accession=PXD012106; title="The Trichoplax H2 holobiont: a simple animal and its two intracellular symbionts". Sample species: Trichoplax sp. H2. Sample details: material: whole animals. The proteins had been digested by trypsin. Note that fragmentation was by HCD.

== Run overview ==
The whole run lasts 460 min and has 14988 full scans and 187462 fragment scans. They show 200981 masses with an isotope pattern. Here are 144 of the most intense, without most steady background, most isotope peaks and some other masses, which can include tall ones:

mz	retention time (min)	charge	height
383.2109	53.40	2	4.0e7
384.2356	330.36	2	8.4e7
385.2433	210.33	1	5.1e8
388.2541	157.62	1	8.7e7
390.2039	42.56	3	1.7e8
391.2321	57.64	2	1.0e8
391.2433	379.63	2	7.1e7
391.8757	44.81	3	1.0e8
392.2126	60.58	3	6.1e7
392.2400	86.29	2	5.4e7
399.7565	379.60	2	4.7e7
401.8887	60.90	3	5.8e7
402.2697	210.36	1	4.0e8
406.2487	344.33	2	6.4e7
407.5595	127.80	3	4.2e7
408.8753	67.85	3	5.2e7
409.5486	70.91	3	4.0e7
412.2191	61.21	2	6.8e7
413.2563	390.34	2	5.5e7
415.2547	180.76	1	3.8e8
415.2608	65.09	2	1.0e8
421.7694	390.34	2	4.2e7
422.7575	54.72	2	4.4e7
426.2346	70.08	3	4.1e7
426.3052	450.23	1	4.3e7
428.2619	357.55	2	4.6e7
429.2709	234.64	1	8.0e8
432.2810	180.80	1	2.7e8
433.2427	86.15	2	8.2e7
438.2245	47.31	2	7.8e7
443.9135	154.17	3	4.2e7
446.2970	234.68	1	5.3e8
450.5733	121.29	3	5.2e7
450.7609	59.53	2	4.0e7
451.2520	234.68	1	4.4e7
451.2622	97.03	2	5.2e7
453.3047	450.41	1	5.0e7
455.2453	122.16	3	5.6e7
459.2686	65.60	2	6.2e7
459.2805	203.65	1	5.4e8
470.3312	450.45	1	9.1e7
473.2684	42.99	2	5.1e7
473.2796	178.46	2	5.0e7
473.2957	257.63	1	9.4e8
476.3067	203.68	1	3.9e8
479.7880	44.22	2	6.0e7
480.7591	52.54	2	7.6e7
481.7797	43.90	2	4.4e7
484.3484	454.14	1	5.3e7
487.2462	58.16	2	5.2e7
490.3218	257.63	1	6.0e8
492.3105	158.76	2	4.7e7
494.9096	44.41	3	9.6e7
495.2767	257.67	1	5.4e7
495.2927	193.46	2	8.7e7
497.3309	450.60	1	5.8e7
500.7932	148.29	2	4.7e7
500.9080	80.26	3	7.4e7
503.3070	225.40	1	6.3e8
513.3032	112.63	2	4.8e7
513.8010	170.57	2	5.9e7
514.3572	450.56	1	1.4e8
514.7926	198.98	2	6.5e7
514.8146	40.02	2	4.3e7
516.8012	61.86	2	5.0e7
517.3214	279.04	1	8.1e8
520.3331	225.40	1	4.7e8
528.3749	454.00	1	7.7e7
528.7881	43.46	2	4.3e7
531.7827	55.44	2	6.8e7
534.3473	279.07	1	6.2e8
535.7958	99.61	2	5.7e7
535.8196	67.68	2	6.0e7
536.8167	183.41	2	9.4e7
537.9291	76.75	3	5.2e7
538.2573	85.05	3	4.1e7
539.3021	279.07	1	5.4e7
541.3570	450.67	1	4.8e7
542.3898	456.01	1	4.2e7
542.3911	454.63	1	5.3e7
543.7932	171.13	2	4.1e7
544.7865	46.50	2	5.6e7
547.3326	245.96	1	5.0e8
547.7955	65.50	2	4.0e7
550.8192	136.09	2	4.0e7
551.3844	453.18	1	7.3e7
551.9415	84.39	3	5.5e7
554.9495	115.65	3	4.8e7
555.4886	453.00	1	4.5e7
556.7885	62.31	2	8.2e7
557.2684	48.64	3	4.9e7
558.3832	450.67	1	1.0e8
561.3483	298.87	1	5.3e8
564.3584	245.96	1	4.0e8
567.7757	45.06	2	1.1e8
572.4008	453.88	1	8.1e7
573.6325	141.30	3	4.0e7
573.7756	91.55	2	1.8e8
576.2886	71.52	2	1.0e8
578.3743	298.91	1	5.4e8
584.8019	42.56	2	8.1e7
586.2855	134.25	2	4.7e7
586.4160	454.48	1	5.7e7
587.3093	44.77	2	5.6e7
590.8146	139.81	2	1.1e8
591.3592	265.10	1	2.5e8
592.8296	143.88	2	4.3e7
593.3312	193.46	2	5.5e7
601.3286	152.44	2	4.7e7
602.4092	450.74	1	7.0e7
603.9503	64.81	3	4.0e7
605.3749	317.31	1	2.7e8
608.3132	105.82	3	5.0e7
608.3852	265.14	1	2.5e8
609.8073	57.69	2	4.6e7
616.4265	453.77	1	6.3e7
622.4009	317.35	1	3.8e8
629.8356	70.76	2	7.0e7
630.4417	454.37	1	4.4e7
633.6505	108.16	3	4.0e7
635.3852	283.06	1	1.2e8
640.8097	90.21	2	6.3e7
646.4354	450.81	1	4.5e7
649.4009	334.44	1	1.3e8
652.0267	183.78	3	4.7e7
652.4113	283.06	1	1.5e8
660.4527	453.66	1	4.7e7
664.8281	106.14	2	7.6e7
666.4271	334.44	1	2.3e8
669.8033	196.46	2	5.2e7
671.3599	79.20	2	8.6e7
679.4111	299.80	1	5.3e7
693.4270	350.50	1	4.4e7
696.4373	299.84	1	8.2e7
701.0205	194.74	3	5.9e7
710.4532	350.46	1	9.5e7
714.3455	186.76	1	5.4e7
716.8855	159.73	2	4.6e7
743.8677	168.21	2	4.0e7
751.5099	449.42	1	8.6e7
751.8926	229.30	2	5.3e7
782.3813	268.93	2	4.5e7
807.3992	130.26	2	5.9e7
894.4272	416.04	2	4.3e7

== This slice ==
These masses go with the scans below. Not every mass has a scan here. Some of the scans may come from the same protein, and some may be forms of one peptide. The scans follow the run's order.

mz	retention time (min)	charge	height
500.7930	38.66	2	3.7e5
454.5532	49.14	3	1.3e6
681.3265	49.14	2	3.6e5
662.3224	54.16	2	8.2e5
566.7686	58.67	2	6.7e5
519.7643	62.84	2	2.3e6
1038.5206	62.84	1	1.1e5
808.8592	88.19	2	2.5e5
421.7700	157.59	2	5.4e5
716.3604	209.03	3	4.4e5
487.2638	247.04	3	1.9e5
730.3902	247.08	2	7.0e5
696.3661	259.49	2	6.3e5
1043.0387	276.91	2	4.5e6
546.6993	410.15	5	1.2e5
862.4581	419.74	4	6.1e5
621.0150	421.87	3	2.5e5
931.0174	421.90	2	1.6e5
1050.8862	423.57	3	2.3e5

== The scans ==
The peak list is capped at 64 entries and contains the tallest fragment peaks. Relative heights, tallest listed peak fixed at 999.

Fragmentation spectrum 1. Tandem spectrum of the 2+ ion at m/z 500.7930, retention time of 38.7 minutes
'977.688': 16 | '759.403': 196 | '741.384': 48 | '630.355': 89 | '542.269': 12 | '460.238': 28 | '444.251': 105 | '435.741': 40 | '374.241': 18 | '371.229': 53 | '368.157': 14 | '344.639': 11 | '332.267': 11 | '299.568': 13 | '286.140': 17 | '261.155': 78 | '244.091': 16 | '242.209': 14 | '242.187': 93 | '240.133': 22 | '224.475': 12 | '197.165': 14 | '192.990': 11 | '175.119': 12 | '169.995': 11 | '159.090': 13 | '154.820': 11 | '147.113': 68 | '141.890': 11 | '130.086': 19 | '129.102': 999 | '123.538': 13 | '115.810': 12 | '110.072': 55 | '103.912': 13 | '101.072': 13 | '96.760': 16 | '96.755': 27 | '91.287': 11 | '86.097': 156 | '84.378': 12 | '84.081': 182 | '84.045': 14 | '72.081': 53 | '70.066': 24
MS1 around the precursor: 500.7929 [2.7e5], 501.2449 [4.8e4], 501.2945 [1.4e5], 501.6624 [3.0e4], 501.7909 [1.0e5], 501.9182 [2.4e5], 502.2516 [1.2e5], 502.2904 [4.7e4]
Interpretation: LKEGAQINK
Confidence: 90%
Runners-up: none found
Identified fragments: y1 at 147.113; y2 at 261.155; y3 at 374.241; y6 at 630.355; y7 at 759.403; y8++ at 444.251; b2 at 242.187; b3 at 371.229; y1-H2O at 129.102; y1-NH3 at 130.086; y7-H2O at 741.384; y8-NH3++ at 435.741; imm. E-H2O at 84.045; imm. K-NH3 at 84.081; imm. L/I at 86.097; imm. Q at 101.072

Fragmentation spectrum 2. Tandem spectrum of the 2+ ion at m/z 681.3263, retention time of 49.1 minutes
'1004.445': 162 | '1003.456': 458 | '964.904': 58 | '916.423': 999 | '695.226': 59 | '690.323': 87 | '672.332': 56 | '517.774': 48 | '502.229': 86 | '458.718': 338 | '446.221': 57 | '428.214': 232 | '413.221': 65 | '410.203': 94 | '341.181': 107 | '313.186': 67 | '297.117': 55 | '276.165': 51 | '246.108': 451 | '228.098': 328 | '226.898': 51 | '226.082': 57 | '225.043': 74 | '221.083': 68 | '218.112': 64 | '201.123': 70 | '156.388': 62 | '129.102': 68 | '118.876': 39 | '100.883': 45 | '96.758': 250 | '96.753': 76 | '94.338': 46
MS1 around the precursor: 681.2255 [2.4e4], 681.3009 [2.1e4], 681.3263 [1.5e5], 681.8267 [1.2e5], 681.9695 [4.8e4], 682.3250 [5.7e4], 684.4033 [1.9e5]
Interpretation: SGTLSPEYNHTR
Confidence: 99%
Runners-up: none found
Identified fragments: y2 at 276.165; y3 at 413.221; y5 at 690.323; y7 at 916.423; y7++ at 458.718; y8 at 1003.456; y8++ at 502.229; b3 at 246.108; b5 at 446.221; b7 at 672.332; b3-H2O at 228.098; b4-H2O at 341.181; b5-H2O at 428.214; a3 at 218.112; int LS at 201.123

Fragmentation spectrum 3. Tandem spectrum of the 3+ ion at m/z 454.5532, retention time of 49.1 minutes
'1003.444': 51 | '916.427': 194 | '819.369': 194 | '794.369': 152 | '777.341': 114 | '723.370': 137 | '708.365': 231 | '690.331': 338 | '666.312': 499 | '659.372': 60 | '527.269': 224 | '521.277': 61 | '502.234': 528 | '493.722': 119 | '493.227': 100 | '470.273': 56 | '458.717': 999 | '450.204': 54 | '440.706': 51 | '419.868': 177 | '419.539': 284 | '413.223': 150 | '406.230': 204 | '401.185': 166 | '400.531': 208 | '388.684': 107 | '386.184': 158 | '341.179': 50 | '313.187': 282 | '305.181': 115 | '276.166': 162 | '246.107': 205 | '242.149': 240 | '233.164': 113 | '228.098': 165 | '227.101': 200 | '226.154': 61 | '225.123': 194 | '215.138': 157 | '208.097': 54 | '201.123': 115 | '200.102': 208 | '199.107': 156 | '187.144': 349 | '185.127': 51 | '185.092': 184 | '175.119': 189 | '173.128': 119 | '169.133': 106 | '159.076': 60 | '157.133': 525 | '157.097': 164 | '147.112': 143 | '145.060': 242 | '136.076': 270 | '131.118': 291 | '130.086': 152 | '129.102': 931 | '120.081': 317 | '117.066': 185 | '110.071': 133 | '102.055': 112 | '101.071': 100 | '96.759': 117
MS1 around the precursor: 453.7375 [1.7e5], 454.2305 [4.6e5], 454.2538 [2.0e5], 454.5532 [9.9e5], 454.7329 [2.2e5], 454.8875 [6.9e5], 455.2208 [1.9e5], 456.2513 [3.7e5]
Same neutral mass as scan 2, at another charge and at about the same time. The peaks in common include that scan's b3, y2, y3, y5, y7, y7++ and y8++.
Interpretation: SGTLSPEYNHTR
Confidence: 99%
Runners-up: none found
Identified fragments: y1 at 175.119; y2 at 276.166; y3 at 413.223; y4 at 527.269; y5 at 690.331; y6 at 819.369; y7 at 916.427; y7++ at 458.717; y8++ at 502.234; b2 at 145.060; b3 at 246.107; y6-H2O++ at 401.185; y7-NH3++ at 450.204; y8-H2O++ at 493.227; y8-NH3++ at 493.722; b3-H2O at 228.098; b4-H2O at 341.179; a2 at 117.066; imm. E at 102.055; imm. H at 110.071; imm. Y at 136.076
Looks chimeric with: IQMETGTK, 2+, precursor 454.23. Ions: y1 at 147.112; b2 at 242.149; y3 at 305.181; y4 at 406.230; y6 at 666.312; y7 at 794.369

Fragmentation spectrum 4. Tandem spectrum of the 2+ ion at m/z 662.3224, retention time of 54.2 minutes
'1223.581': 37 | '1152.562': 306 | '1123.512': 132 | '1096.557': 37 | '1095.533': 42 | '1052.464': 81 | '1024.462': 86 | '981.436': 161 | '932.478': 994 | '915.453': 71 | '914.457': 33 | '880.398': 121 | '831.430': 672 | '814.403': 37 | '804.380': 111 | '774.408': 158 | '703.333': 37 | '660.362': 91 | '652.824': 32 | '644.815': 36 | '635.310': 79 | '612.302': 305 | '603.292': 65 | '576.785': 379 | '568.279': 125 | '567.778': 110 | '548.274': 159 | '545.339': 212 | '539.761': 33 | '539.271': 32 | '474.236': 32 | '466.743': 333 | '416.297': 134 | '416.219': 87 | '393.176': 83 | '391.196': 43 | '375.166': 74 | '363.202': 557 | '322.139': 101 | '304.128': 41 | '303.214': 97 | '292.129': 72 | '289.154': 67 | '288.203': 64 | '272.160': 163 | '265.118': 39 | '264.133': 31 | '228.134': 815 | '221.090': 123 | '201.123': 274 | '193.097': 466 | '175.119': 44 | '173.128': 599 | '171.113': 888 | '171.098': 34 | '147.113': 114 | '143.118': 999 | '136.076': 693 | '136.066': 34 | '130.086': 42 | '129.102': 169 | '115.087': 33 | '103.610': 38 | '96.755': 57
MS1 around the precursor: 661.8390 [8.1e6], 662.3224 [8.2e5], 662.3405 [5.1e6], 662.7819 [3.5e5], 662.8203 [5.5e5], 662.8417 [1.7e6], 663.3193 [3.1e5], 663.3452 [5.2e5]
Interpretation: TVAATNMNATSSR
Confidence: 90%
Runners-up: none found
Identified fragments: y1 at 175.119; y6 at 635.310; y8 at 880.398; y9 at 981.436; y11 at 1123.512; b2 at 201.123; b3 at 272.160; y7-NH3++ at 375.166; a2 at 173.128

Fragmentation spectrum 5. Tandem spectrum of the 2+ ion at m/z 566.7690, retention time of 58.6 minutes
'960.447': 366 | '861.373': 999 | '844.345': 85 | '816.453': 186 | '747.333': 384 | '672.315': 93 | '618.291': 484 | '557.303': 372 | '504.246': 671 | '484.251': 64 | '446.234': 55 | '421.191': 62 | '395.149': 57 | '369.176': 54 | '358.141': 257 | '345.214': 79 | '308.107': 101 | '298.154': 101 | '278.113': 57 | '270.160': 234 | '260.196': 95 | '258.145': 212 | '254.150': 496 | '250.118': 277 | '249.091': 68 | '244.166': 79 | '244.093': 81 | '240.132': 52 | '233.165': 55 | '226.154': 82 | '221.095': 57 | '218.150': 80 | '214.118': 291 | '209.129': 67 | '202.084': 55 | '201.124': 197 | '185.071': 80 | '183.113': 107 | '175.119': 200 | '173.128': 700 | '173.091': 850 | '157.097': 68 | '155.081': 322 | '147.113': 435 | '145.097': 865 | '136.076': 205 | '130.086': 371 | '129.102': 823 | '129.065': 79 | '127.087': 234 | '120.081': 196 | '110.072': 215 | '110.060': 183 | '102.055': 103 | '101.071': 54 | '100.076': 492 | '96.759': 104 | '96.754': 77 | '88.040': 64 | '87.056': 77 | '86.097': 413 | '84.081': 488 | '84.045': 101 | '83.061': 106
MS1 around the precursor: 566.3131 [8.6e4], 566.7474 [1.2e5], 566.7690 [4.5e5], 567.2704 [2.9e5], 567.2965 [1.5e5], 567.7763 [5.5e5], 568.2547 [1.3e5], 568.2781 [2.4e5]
Interpretation: ATVNENPMEK
Confidence: 99%
Runners-up: none found
Identified fragments: y1 at 147.113; y4 at 504.246; y5 at 618.291; y6 at 747.333; y7 at 861.373; y8 at 960.447; b2 at 173.091; y1-H2O at 129.102; y1-NH3 at 130.086; y2-H2O at 258.145; y7-NH3 at 844.345; b2-H2O at 155.081; b3-H2O at 254.150; b4-NH3 at 369.176; a2 at 145.097; a3 at 244.166; int TV-CO at 173.128; int TV-H2O at 183.113; int TV at 201.124; int VN at 214.118; int NE at 244.093; int PME at 358.141; imm. E-H2O at 84.045; imm. K-NH3 at 84.081; imm. N at 87.056; imm. E at 102.055

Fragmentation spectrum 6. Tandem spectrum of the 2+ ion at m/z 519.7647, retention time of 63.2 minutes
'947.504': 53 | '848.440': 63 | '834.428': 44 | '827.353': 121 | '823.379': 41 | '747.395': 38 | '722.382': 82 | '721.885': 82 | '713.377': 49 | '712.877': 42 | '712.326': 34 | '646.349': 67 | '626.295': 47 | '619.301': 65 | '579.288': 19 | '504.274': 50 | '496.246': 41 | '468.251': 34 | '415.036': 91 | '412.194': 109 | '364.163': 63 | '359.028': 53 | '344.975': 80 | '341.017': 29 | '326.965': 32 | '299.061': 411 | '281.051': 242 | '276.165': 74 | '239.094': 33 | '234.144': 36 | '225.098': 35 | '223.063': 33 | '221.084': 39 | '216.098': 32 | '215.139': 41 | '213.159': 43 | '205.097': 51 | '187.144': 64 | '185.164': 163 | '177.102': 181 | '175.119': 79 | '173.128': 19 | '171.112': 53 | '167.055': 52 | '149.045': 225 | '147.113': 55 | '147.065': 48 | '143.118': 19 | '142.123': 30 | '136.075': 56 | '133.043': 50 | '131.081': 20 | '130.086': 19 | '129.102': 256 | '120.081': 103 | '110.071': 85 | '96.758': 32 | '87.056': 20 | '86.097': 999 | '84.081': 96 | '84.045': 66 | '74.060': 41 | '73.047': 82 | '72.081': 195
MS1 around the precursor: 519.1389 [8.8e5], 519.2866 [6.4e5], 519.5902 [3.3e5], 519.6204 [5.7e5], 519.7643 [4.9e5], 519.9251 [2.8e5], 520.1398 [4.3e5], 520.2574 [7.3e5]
Interpretation: GFSTGGQGLSK
Confidence: 99%
Runners-up: none found
Identified fragments: y1 at 147.113; y2 at 234.144; y7 at 646.349; y8 at 747.395; y9 at 834.428; b2 at 205.097; y1-H2O at 129.102; y1-NH3 at 130.086; a2 at 177.102; int TGG at 216.098; imm. T at 74.060; imm. Q-NH3 at 84.045; imm. K-NH3 at 84.081; imm. L/I at 86.097; imm. F at 120.081
Looks chimeric with: IGTSHLVTKDESIR, 3+, precursor 519.29. Ions: b2 at 171.112; y1 at 175.119; b5 at 496.246; y4 at 504.274; y5 at 619.301; y7 at 848.440

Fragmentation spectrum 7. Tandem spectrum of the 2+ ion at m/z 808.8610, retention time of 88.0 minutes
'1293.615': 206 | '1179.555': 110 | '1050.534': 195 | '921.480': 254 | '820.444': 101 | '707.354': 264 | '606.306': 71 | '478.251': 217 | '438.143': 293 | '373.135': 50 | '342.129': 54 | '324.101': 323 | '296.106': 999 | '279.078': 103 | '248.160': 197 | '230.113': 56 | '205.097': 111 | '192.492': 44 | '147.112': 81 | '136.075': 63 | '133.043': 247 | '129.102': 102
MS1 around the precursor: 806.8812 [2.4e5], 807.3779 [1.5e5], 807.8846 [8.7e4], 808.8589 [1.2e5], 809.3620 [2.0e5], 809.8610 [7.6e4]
Interpretation: C[Carbamidomethyl]YNEETLTQTETK
Confidence: 99%
Runners-up: none found
Identified fragments: y1 at 147.112; y2 at 248.160; y4 at 478.251; y5 at 606.306; y6 at 707.354; y7 at 820.444; y8 at 921.480; y9 at 1050.534; y10 at 1179.555; y11 at 1293.615; b2 at 324.101; b3 at 438.143; y1-H2O at 129.102; a1 at 133.043; a2 at 296.106; int TQ at 230.113; int NEE at 373.135; imm. Y at 136.075

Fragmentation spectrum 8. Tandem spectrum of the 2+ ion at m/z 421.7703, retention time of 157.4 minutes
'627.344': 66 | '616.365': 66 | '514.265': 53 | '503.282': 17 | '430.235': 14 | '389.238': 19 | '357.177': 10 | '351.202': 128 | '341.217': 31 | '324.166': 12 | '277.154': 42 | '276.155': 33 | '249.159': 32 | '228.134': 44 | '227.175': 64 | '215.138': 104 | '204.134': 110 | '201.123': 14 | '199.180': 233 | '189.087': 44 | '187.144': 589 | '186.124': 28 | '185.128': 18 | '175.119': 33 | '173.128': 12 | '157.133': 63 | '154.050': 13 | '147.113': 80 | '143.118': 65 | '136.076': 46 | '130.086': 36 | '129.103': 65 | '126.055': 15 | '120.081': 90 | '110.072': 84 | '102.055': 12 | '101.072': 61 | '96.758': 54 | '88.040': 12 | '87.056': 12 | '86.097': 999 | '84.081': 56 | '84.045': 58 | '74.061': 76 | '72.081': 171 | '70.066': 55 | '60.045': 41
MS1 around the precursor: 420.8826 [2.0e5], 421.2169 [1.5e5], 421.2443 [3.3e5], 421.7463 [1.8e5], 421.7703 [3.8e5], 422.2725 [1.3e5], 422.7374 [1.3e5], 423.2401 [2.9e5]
Interpretation: LLINLEK
Confidence: 80%
Runners-up: ILLQLDK, probability 5%
More than one sequence is compatible with the scan.
Identified fragments (best match): y1 at 147.113; y2 at 276.155; y3 at 389.238; y4 at 503.282; y5 at 616.365; b2 at 227.175; y1-H2O at 129.103; y1-NH3 at 130.086; a2 at 199.180; int LIN at 341.217; int NLE at 357.177; imm. E-H2O at 84.045; imm. K-NH3 at 84.081; imm. L/I at 86.097; imm. N at 87.056; imm. E at 102.055

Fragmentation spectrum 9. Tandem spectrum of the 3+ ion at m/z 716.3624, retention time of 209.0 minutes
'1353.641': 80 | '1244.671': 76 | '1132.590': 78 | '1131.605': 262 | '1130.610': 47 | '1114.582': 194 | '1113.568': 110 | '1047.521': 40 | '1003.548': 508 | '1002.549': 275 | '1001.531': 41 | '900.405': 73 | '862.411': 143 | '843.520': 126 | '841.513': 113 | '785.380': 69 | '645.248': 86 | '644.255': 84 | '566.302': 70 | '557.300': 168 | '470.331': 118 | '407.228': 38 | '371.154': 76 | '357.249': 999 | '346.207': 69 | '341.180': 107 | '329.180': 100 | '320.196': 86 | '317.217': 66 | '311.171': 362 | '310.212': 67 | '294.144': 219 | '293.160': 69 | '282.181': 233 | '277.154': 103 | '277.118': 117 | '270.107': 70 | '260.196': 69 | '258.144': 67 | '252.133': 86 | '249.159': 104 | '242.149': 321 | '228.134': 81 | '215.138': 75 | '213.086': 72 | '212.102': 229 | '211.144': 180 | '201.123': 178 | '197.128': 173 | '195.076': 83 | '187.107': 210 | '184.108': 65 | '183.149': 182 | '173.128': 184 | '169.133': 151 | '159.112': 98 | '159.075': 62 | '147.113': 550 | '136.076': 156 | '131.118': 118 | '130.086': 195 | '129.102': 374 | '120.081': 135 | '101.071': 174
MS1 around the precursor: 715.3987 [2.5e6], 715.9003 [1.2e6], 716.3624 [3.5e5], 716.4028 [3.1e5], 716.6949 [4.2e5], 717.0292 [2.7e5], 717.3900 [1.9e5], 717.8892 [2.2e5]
Interpretation: NPVLPDGTPDKIDYEFAQK
Confidence: 90%
Runners-up: none found
Identified fragments: y1 at 147.113; y3 at 346.207; y6 at 785.380; y7 at 900.405; y15++ at 862.411; b2 at 212.102; b3 at 311.171; y1-H2O at 129.102; y1-NH3 at 130.086; y2-NH3 at 258.144; y3-NH3 at 329.180; b2-NH3 at 195.076; b3-H2O at 293.160; b3-NH3 at 294.144; b4-NH3 at 407.228; a2 at 184.108; int PDG at 270.107; int PVL at 310.212; int PDK at 341.180; int PDGT at 371.154; imm. Q at 101.071; imm. F at 120.081; imm. Y at 136.076

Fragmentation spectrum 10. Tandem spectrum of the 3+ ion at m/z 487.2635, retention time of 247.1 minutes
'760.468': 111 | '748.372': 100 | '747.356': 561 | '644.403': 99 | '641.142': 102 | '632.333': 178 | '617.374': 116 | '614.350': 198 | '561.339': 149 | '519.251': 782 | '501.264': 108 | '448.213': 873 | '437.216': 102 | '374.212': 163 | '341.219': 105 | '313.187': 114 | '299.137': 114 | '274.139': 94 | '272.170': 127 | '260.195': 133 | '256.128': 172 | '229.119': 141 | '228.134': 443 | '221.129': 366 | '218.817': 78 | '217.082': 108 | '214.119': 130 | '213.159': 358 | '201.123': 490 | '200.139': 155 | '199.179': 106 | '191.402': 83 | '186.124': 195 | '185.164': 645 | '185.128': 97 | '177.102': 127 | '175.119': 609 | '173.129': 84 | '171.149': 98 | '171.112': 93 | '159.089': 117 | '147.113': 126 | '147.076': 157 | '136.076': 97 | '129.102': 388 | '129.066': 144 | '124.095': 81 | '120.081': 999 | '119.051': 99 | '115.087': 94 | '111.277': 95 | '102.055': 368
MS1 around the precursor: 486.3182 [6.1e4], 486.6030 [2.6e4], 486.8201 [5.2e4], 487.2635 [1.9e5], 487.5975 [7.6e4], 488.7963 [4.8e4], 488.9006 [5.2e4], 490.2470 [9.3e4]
Interpretation: SSVINLVDLAGSER
Confidence: 99%
Runners-up: none found
Identified fragments: y1 at 175.119; y4 at 448.213; y5 at 519.251; y6 at 632.333; y7 at 747.356; b3 at 274.139; b5 at 501.264; b6 at 614.350; b3-H2O at 256.128; a2 at 147.076; int INL at 341.219; imm. E at 102.055

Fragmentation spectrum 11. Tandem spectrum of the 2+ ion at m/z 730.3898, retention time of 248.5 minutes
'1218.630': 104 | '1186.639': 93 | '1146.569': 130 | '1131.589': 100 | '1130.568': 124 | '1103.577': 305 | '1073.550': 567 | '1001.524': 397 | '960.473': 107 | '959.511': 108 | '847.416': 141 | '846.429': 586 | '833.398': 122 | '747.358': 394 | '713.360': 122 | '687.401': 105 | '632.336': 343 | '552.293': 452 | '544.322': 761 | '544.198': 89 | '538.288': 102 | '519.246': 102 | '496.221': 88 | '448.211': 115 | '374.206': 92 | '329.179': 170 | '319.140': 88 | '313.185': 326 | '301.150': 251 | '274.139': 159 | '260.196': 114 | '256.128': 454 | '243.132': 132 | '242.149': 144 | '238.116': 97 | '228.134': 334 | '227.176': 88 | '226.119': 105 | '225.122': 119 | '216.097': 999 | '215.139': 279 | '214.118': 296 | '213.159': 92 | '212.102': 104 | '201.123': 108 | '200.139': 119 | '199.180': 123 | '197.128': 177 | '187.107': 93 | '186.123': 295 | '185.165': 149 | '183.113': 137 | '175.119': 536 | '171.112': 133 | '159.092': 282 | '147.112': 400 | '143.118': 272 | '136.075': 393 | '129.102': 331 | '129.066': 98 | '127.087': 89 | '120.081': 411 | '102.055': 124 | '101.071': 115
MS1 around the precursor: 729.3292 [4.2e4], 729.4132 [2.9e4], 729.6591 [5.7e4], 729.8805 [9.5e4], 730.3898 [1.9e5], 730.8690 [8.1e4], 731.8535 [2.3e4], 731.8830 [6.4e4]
The same neutral mass as scan 10, at another charge. The peaks in common include scan 10's b3, y1, y4, y5, y6 and y7.
Interpretation: SSVINLVDLAGSER
Confidence: 99%
Runners-up: none found
Identified fragments: y1 at 175.119; y4 at 448.211; y5 at 519.246; y6 at 632.336; y7 at 747.358; y8 at 846.429; y9 at 959.511; y10 at 1073.550; y11 at 1186.639; b3 at 274.139; b3-H2O at 256.128; int AGS at 216.097; int LAG at 242.149; int LAGS at 329.179; imm. E at 102.055

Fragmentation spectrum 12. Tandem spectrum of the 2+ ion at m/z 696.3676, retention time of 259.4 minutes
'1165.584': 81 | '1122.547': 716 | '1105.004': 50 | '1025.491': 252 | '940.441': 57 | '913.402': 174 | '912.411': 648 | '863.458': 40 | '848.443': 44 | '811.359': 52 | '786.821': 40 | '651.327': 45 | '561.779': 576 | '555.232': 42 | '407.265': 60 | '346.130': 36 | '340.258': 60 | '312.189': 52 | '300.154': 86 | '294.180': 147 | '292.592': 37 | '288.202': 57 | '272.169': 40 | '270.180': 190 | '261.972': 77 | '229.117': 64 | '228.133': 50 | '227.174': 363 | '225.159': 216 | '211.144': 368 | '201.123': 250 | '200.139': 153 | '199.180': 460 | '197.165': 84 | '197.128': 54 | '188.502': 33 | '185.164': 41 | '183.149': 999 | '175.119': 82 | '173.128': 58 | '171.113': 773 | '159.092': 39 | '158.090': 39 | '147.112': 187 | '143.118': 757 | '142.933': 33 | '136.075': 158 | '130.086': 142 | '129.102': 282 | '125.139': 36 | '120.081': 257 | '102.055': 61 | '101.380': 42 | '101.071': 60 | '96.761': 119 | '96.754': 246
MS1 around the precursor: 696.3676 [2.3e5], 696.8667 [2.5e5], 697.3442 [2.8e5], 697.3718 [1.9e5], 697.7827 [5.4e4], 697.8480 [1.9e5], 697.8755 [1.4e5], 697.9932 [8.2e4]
Interpretation: GIVPITC[Carbamidomethyl]DELFK
Confidence: 99%
Runners-up: none found
Identified fragments: y1 at 147.112; y2 at 294.180; y3 at 407.265; y5 at 651.327; y6 at 811.359; y7 at 912.411; y8 at 1025.491; y9 at 1122.547; y9++ at 561.779; b2 at 171.113; b3 at 270.180; y1-H2O at 129.102; y1-NH3 at 130.086; a2 at 143.118; int PI-CO at 183.149; int VP at 197.128; int PI at 211.144; int PIT at 312.189; imm. E at 102.055; imm. F at 120.081

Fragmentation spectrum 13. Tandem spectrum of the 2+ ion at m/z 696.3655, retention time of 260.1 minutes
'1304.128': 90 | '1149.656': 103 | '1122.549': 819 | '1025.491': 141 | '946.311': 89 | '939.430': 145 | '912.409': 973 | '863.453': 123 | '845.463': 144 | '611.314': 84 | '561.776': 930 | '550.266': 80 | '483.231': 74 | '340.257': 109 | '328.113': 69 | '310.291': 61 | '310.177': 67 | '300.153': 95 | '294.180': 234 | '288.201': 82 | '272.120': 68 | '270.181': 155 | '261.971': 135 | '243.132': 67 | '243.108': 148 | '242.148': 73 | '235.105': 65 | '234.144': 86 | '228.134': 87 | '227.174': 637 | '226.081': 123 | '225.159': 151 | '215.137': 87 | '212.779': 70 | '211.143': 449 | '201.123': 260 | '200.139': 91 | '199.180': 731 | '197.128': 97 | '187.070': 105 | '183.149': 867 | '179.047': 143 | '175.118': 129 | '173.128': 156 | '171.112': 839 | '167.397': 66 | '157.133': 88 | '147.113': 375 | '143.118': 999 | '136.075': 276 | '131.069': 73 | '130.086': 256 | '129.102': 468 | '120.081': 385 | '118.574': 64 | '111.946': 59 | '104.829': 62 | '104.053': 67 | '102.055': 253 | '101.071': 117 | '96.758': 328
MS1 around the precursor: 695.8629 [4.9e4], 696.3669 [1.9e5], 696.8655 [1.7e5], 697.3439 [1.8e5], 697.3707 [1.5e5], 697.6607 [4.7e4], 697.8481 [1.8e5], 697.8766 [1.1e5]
Same precursor as scan 12. Recurring here: that scan's b2, b3, y1, y2, y7, y8, y9 and y9++.
Interpretation: GIVPITC[Carbamidomethyl]DELFK
Confidence: 99%
Runners-up: none found
Identified fragments: y1 at 147.113; y2 at 294.180; y7 at 912.409; y8 at 1025.491; y9 at 1122.549; y9++ at 561.776; y10++ at 611.314; b2 at 171.112; b3 at 270.181; y1-H2O at 129.102; y1-NH3 at 130.086; a2 at 143.118; int PI-CO at 183.149; int VP at 197.128; int PI at 211.143; int IT at 215.137; int EL at 243.132; imm. E at 102.055; imm. F at 120.081

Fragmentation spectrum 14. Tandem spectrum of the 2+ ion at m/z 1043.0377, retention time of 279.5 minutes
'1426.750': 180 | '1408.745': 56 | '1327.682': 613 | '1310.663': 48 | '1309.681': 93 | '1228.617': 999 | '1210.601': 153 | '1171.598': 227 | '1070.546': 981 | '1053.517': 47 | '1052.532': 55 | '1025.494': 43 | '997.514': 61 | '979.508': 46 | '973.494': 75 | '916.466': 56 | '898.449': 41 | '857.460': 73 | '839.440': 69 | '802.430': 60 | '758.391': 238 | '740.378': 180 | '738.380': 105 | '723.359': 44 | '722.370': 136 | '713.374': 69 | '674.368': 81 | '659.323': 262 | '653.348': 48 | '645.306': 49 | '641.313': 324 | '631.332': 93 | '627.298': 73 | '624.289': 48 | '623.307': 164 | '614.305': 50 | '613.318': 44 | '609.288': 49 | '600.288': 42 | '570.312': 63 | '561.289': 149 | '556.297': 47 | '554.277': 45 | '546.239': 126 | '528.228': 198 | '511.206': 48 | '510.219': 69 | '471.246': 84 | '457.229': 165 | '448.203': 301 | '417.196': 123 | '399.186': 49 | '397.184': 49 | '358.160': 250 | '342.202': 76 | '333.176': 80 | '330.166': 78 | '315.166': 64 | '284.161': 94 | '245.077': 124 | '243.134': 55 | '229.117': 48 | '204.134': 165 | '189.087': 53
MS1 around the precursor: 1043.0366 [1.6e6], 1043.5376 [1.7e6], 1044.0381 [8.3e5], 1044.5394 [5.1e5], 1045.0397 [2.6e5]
Interpretation: no peptide assigned

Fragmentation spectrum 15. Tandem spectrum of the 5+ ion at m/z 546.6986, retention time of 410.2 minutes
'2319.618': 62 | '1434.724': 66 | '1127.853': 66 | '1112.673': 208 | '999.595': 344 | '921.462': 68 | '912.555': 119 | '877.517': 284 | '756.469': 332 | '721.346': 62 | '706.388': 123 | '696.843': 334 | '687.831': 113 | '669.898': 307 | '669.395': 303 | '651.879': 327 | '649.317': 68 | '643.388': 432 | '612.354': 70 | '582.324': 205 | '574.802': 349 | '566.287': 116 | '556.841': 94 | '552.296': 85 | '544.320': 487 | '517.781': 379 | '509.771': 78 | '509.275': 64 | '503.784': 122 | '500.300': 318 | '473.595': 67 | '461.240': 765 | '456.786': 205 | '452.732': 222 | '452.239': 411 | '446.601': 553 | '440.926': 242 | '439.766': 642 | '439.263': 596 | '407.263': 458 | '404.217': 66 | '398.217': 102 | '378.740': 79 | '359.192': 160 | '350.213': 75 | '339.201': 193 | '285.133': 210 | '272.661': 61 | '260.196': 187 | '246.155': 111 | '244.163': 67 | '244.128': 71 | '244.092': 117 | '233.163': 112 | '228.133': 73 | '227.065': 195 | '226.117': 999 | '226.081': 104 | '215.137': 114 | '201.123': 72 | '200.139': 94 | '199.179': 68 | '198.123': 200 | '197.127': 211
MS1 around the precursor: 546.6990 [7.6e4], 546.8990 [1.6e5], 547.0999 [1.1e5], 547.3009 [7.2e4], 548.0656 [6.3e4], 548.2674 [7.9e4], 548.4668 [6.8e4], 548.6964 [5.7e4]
Interpretation: KTEPHLTNLNEDPQLSGVIVHFIK
Confidence: 99%
Runners-up: none found
Identified fragments: y2 at 260.196; y3 at 407.263; y4 at 544.320; y4++ at 272.661; y5 at 643.388; y5+++ at 215.137; y6 at 756.469; y6++ at 378.740; y8 at 912.555; y8++ at 456.786; y9 at 999.595; y9++ at 500.300; y10 at 1112.673; y10++ at 556.841; y12++ at 669.395; y12+++ at 446.601; b3 at 359.192; b6 at 706.388; b7++ at 404.217; b8 at 921.462; b8++ at 461.240; b9++ at 517.781; b10++ at 574.802; b12++ at 696.843; y11-NH3++ at 612.354; b8-H2O++ at 452.239; b8-NH3++ at 452.732; b9-NH3++ at 509.275; b10-NH3++ at 566.287; b12-H2O++ at 687.831; int PQ-CO at 198.123; int NL-CO at 200.139; int LS at 201.123; int NE-H2O at 226.081; int PQ at 226.117; int NL at 228.133; int NE at 244.092; int SGV at 244.128; int HF at 285.133; int PQL at 339.201; int HFI at 398.217; int PQLSGV at 582.324; y12++ M+1 at 669.898

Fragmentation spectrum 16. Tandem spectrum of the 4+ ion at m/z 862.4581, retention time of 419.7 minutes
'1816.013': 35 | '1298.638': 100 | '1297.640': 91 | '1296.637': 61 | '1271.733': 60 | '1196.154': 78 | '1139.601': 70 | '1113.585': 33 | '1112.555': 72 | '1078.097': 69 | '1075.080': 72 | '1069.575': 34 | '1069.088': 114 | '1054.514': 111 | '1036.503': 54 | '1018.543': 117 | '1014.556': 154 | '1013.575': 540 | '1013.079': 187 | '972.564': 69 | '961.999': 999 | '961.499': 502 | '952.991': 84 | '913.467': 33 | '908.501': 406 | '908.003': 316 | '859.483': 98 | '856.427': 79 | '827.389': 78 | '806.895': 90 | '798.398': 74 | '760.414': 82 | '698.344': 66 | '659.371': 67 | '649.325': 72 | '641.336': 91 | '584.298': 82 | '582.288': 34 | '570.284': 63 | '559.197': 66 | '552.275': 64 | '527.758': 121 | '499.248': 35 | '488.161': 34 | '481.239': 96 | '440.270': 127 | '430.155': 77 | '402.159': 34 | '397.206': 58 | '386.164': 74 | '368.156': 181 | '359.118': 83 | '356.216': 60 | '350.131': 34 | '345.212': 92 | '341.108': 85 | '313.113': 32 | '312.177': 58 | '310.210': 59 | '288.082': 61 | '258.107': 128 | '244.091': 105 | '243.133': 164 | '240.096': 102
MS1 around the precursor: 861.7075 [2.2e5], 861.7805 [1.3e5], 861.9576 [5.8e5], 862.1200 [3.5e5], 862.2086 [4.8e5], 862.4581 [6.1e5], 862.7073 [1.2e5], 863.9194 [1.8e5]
Interpretation: EQQIAQEQVLELLPLVSEVNAVSEELDKHR isolated at M+3
Confidence: 99%
Runners-up: none found
Identified fragments: y2 at 312.177; y3 at 440.270; y9 at 1112.555; y11 at 1297.640; y11++ at 649.325; y14++ at 806.895; y15++ at 856.427; y17++ at 961.499; y17+++ at 641.336; b2 at 258.107; b3 at 386.164; b4 at 499.248; b5 at 570.284; b6 at 698.344; b7 at 827.389; b9 at 1054.514; b11 at 1296.637; y17-NH3++ at 952.991; b2-H2O at 240.096; b3-H2O at 368.156; b4-H2O at 481.239; b5-H2O at 552.275; b9-H2O at 1036.503; int PLV at 310.210; int LEL at 356.216; y17++ M+1 at 961.999; y11 M+1 at 1298.638

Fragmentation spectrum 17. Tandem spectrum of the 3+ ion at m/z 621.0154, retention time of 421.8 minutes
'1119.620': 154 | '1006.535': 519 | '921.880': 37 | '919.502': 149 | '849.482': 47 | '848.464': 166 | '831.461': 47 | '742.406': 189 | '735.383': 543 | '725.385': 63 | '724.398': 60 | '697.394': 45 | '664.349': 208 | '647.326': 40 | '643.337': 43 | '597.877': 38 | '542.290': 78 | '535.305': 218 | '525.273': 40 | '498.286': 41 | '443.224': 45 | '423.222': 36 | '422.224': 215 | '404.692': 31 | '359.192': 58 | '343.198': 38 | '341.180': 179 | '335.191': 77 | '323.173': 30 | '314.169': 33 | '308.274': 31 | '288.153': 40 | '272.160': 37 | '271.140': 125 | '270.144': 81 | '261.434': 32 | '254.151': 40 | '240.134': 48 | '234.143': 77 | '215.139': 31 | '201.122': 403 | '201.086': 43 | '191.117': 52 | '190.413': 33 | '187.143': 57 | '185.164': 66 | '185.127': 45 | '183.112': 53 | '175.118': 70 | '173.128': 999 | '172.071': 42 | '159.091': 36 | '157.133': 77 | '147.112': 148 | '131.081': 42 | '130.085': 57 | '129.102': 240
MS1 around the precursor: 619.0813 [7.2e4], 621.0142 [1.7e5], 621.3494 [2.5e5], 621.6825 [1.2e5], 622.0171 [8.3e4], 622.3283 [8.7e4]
Interpretation: SLSALGNVISALAELSTSK
Confidence: 99%
Runners-up: none found
Identified fragments: y1 at 147.112; y2 at 234.143; y3 at 335.191; y4 at 422.224; y5 at 535.305; y6 at 664.349; y7 at 735.383; y8 at 848.464; y9 at 919.502; y10 at 1006.535; y11 at 1119.620; b2 at 201.122; b3 at 288.153; b4 at 359.192; b7 at 643.337; b8 at 742.406; y1-H2O at 129.102; y1-NH3 at 130.085; y6-NH3 at 647.326; b2-H2O at 183.112; b3-H2O at 270.144; b4-H2O at 341.180; b8-H2O at 724.398; b8-NH3 at 725.385; a2 at 173.128; int AL-CO at 157.133; int GN at 172.071; int AL at 185.127; int AE at 201.086; int LSA-H2O at 254.151; int GNV at 271.140; int LSA at 272.160; int LAE at 314.169; int SALA at 343.198

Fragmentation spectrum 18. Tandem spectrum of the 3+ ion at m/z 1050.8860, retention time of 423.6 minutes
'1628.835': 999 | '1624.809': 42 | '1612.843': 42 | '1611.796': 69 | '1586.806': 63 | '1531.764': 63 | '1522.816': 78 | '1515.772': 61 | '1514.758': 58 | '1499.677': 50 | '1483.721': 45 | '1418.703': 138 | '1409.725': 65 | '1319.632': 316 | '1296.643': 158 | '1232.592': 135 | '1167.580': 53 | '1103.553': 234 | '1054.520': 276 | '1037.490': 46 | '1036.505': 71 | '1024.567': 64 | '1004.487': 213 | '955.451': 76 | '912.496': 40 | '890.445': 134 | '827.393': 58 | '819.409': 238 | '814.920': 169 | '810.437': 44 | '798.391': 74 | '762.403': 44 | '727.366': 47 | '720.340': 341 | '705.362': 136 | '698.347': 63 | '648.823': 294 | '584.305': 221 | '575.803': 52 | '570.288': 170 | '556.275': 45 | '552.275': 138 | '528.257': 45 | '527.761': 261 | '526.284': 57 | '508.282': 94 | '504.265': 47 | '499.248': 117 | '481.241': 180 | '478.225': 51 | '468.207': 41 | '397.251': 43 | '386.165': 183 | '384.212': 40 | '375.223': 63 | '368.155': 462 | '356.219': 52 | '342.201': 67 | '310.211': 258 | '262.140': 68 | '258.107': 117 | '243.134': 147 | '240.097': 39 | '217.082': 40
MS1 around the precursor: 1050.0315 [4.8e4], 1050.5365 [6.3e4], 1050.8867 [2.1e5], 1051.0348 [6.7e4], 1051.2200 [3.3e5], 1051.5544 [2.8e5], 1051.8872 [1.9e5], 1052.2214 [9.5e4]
Interpretation: EQQIAQEQVLELLPLVSEVNAVSEELDK
Confidence: 99%
Runners-up: none found
Identified fragments: y2 at 262.140; y3 at 375.223; y4 at 504.265; y6 at 720.340; y7 at 819.409; y8 at 890.445; y9 at 1004.487; y10 at 1103.553; y10++ at 552.275; y11 at 1232.592; y12 at 1319.632; y13 at 1418.703; y14 at 1531.764; y15 at 1628.835; y15++ at 814.920; b2 at 258.107; b3 at 386.165; b4 at 499.248; b5 at 570.288; b6 at 698.347; b7 at 827.393; b8 at 955.451; b9 at 1054.520; b11 at 1296.643; b12 at 1409.725; b13 at 1522.816; y14-NH3 at 1514.758; y15-NH3 at 1611.796; b2-H2O at 240.097; b3-H2O at 368.155; b4-H2O at 481.241; b9-H2O at 1036.505; b9-NH3 at 1037.490; int SE at 217.082; int LE at 243.134; int PLV at 310.211; int VLE at 342.201; int LEL at 356.219; int PLVSE at 526.284; y14-NH3 M+1 at 1515.772

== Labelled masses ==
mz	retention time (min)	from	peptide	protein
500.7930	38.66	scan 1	LKEGAQINK	Kinesin-like protein (B3S7H1)
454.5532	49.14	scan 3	SGTLSPEYNHTR	Kinesin-like protein (B3S7H1)
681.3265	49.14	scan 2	SGTLSPEYNHTR	Kinesin-like protein (B3S7H1)
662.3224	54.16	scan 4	TVAATNMNATSSR	Kinesin-like protein (B3S7H1)
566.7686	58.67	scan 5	ATVNENPMEK	Kinesin-like protein (B3S7H1)
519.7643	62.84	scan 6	GFSTGGQGLSK	Kinesin-like protein (B3S7H1)
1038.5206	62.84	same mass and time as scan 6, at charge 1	GFSTGGQGLSK	Kinesin-like protein (B3S7H1)
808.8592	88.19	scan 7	C[Carbamidomethyl]YNEETLTQTETK	Kinesin-like protein (B3S7H1)
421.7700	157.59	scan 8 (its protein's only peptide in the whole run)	LLINLEK (uncertain)	protein acetyllysine N-acetyltransferase (B3RYT4), if the peptide is right (rests on one peptide)
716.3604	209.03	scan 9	NPVLPDGTPDKIDYEFAQK	Kinesin-like protein (B3S7H1)
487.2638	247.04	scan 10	SSVINLVDLAGSER	Kinesin-like protein (B3S7H1)
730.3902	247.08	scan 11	SSVINLVDLAGSER	Kinesin-like protein (B3S7H1)
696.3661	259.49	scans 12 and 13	GIVPITC[Carbamidomethyl]DELFK	Kinesin-like protein (B3S7H1)
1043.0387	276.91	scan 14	unlabelled	-
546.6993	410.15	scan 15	KTEPHLTNLNEDPQLSGVIVHFIK	Kinesin-like protein (B3S7H1)
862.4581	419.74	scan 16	EQQIAQEQVLELLPLVSEVNAVSEELDKHR isolated at M+3	Kinesin-like protein (B3S7H1)
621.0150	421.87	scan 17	SLSALGNVISALAELSTSK	Kinesin-like protein (B3S7H1)
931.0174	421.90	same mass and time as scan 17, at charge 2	SLSALGNVISALAELSTSK	Kinesin-like protein (B3S7H1)
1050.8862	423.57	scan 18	EQQIAQEQVLELLPLVSEVNAVSEELDK	Kinesin-like protein (B3S7H1)

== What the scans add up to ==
- Scans 1, 2, 3, 4, 5, 6, 7, 9, 10, 11, 12, 13, 15, 16, 17 and 18: 13 peptides of Kinesin-like protein (TRIADDRAFT_30614, B3S7H1, Trichoplax adhaerens). These scans cover residues 119-130, 207-219, 243-256, 267-294, 353-362, 445-468, 547-565, 572-612 and 785-809 of its 873 residues.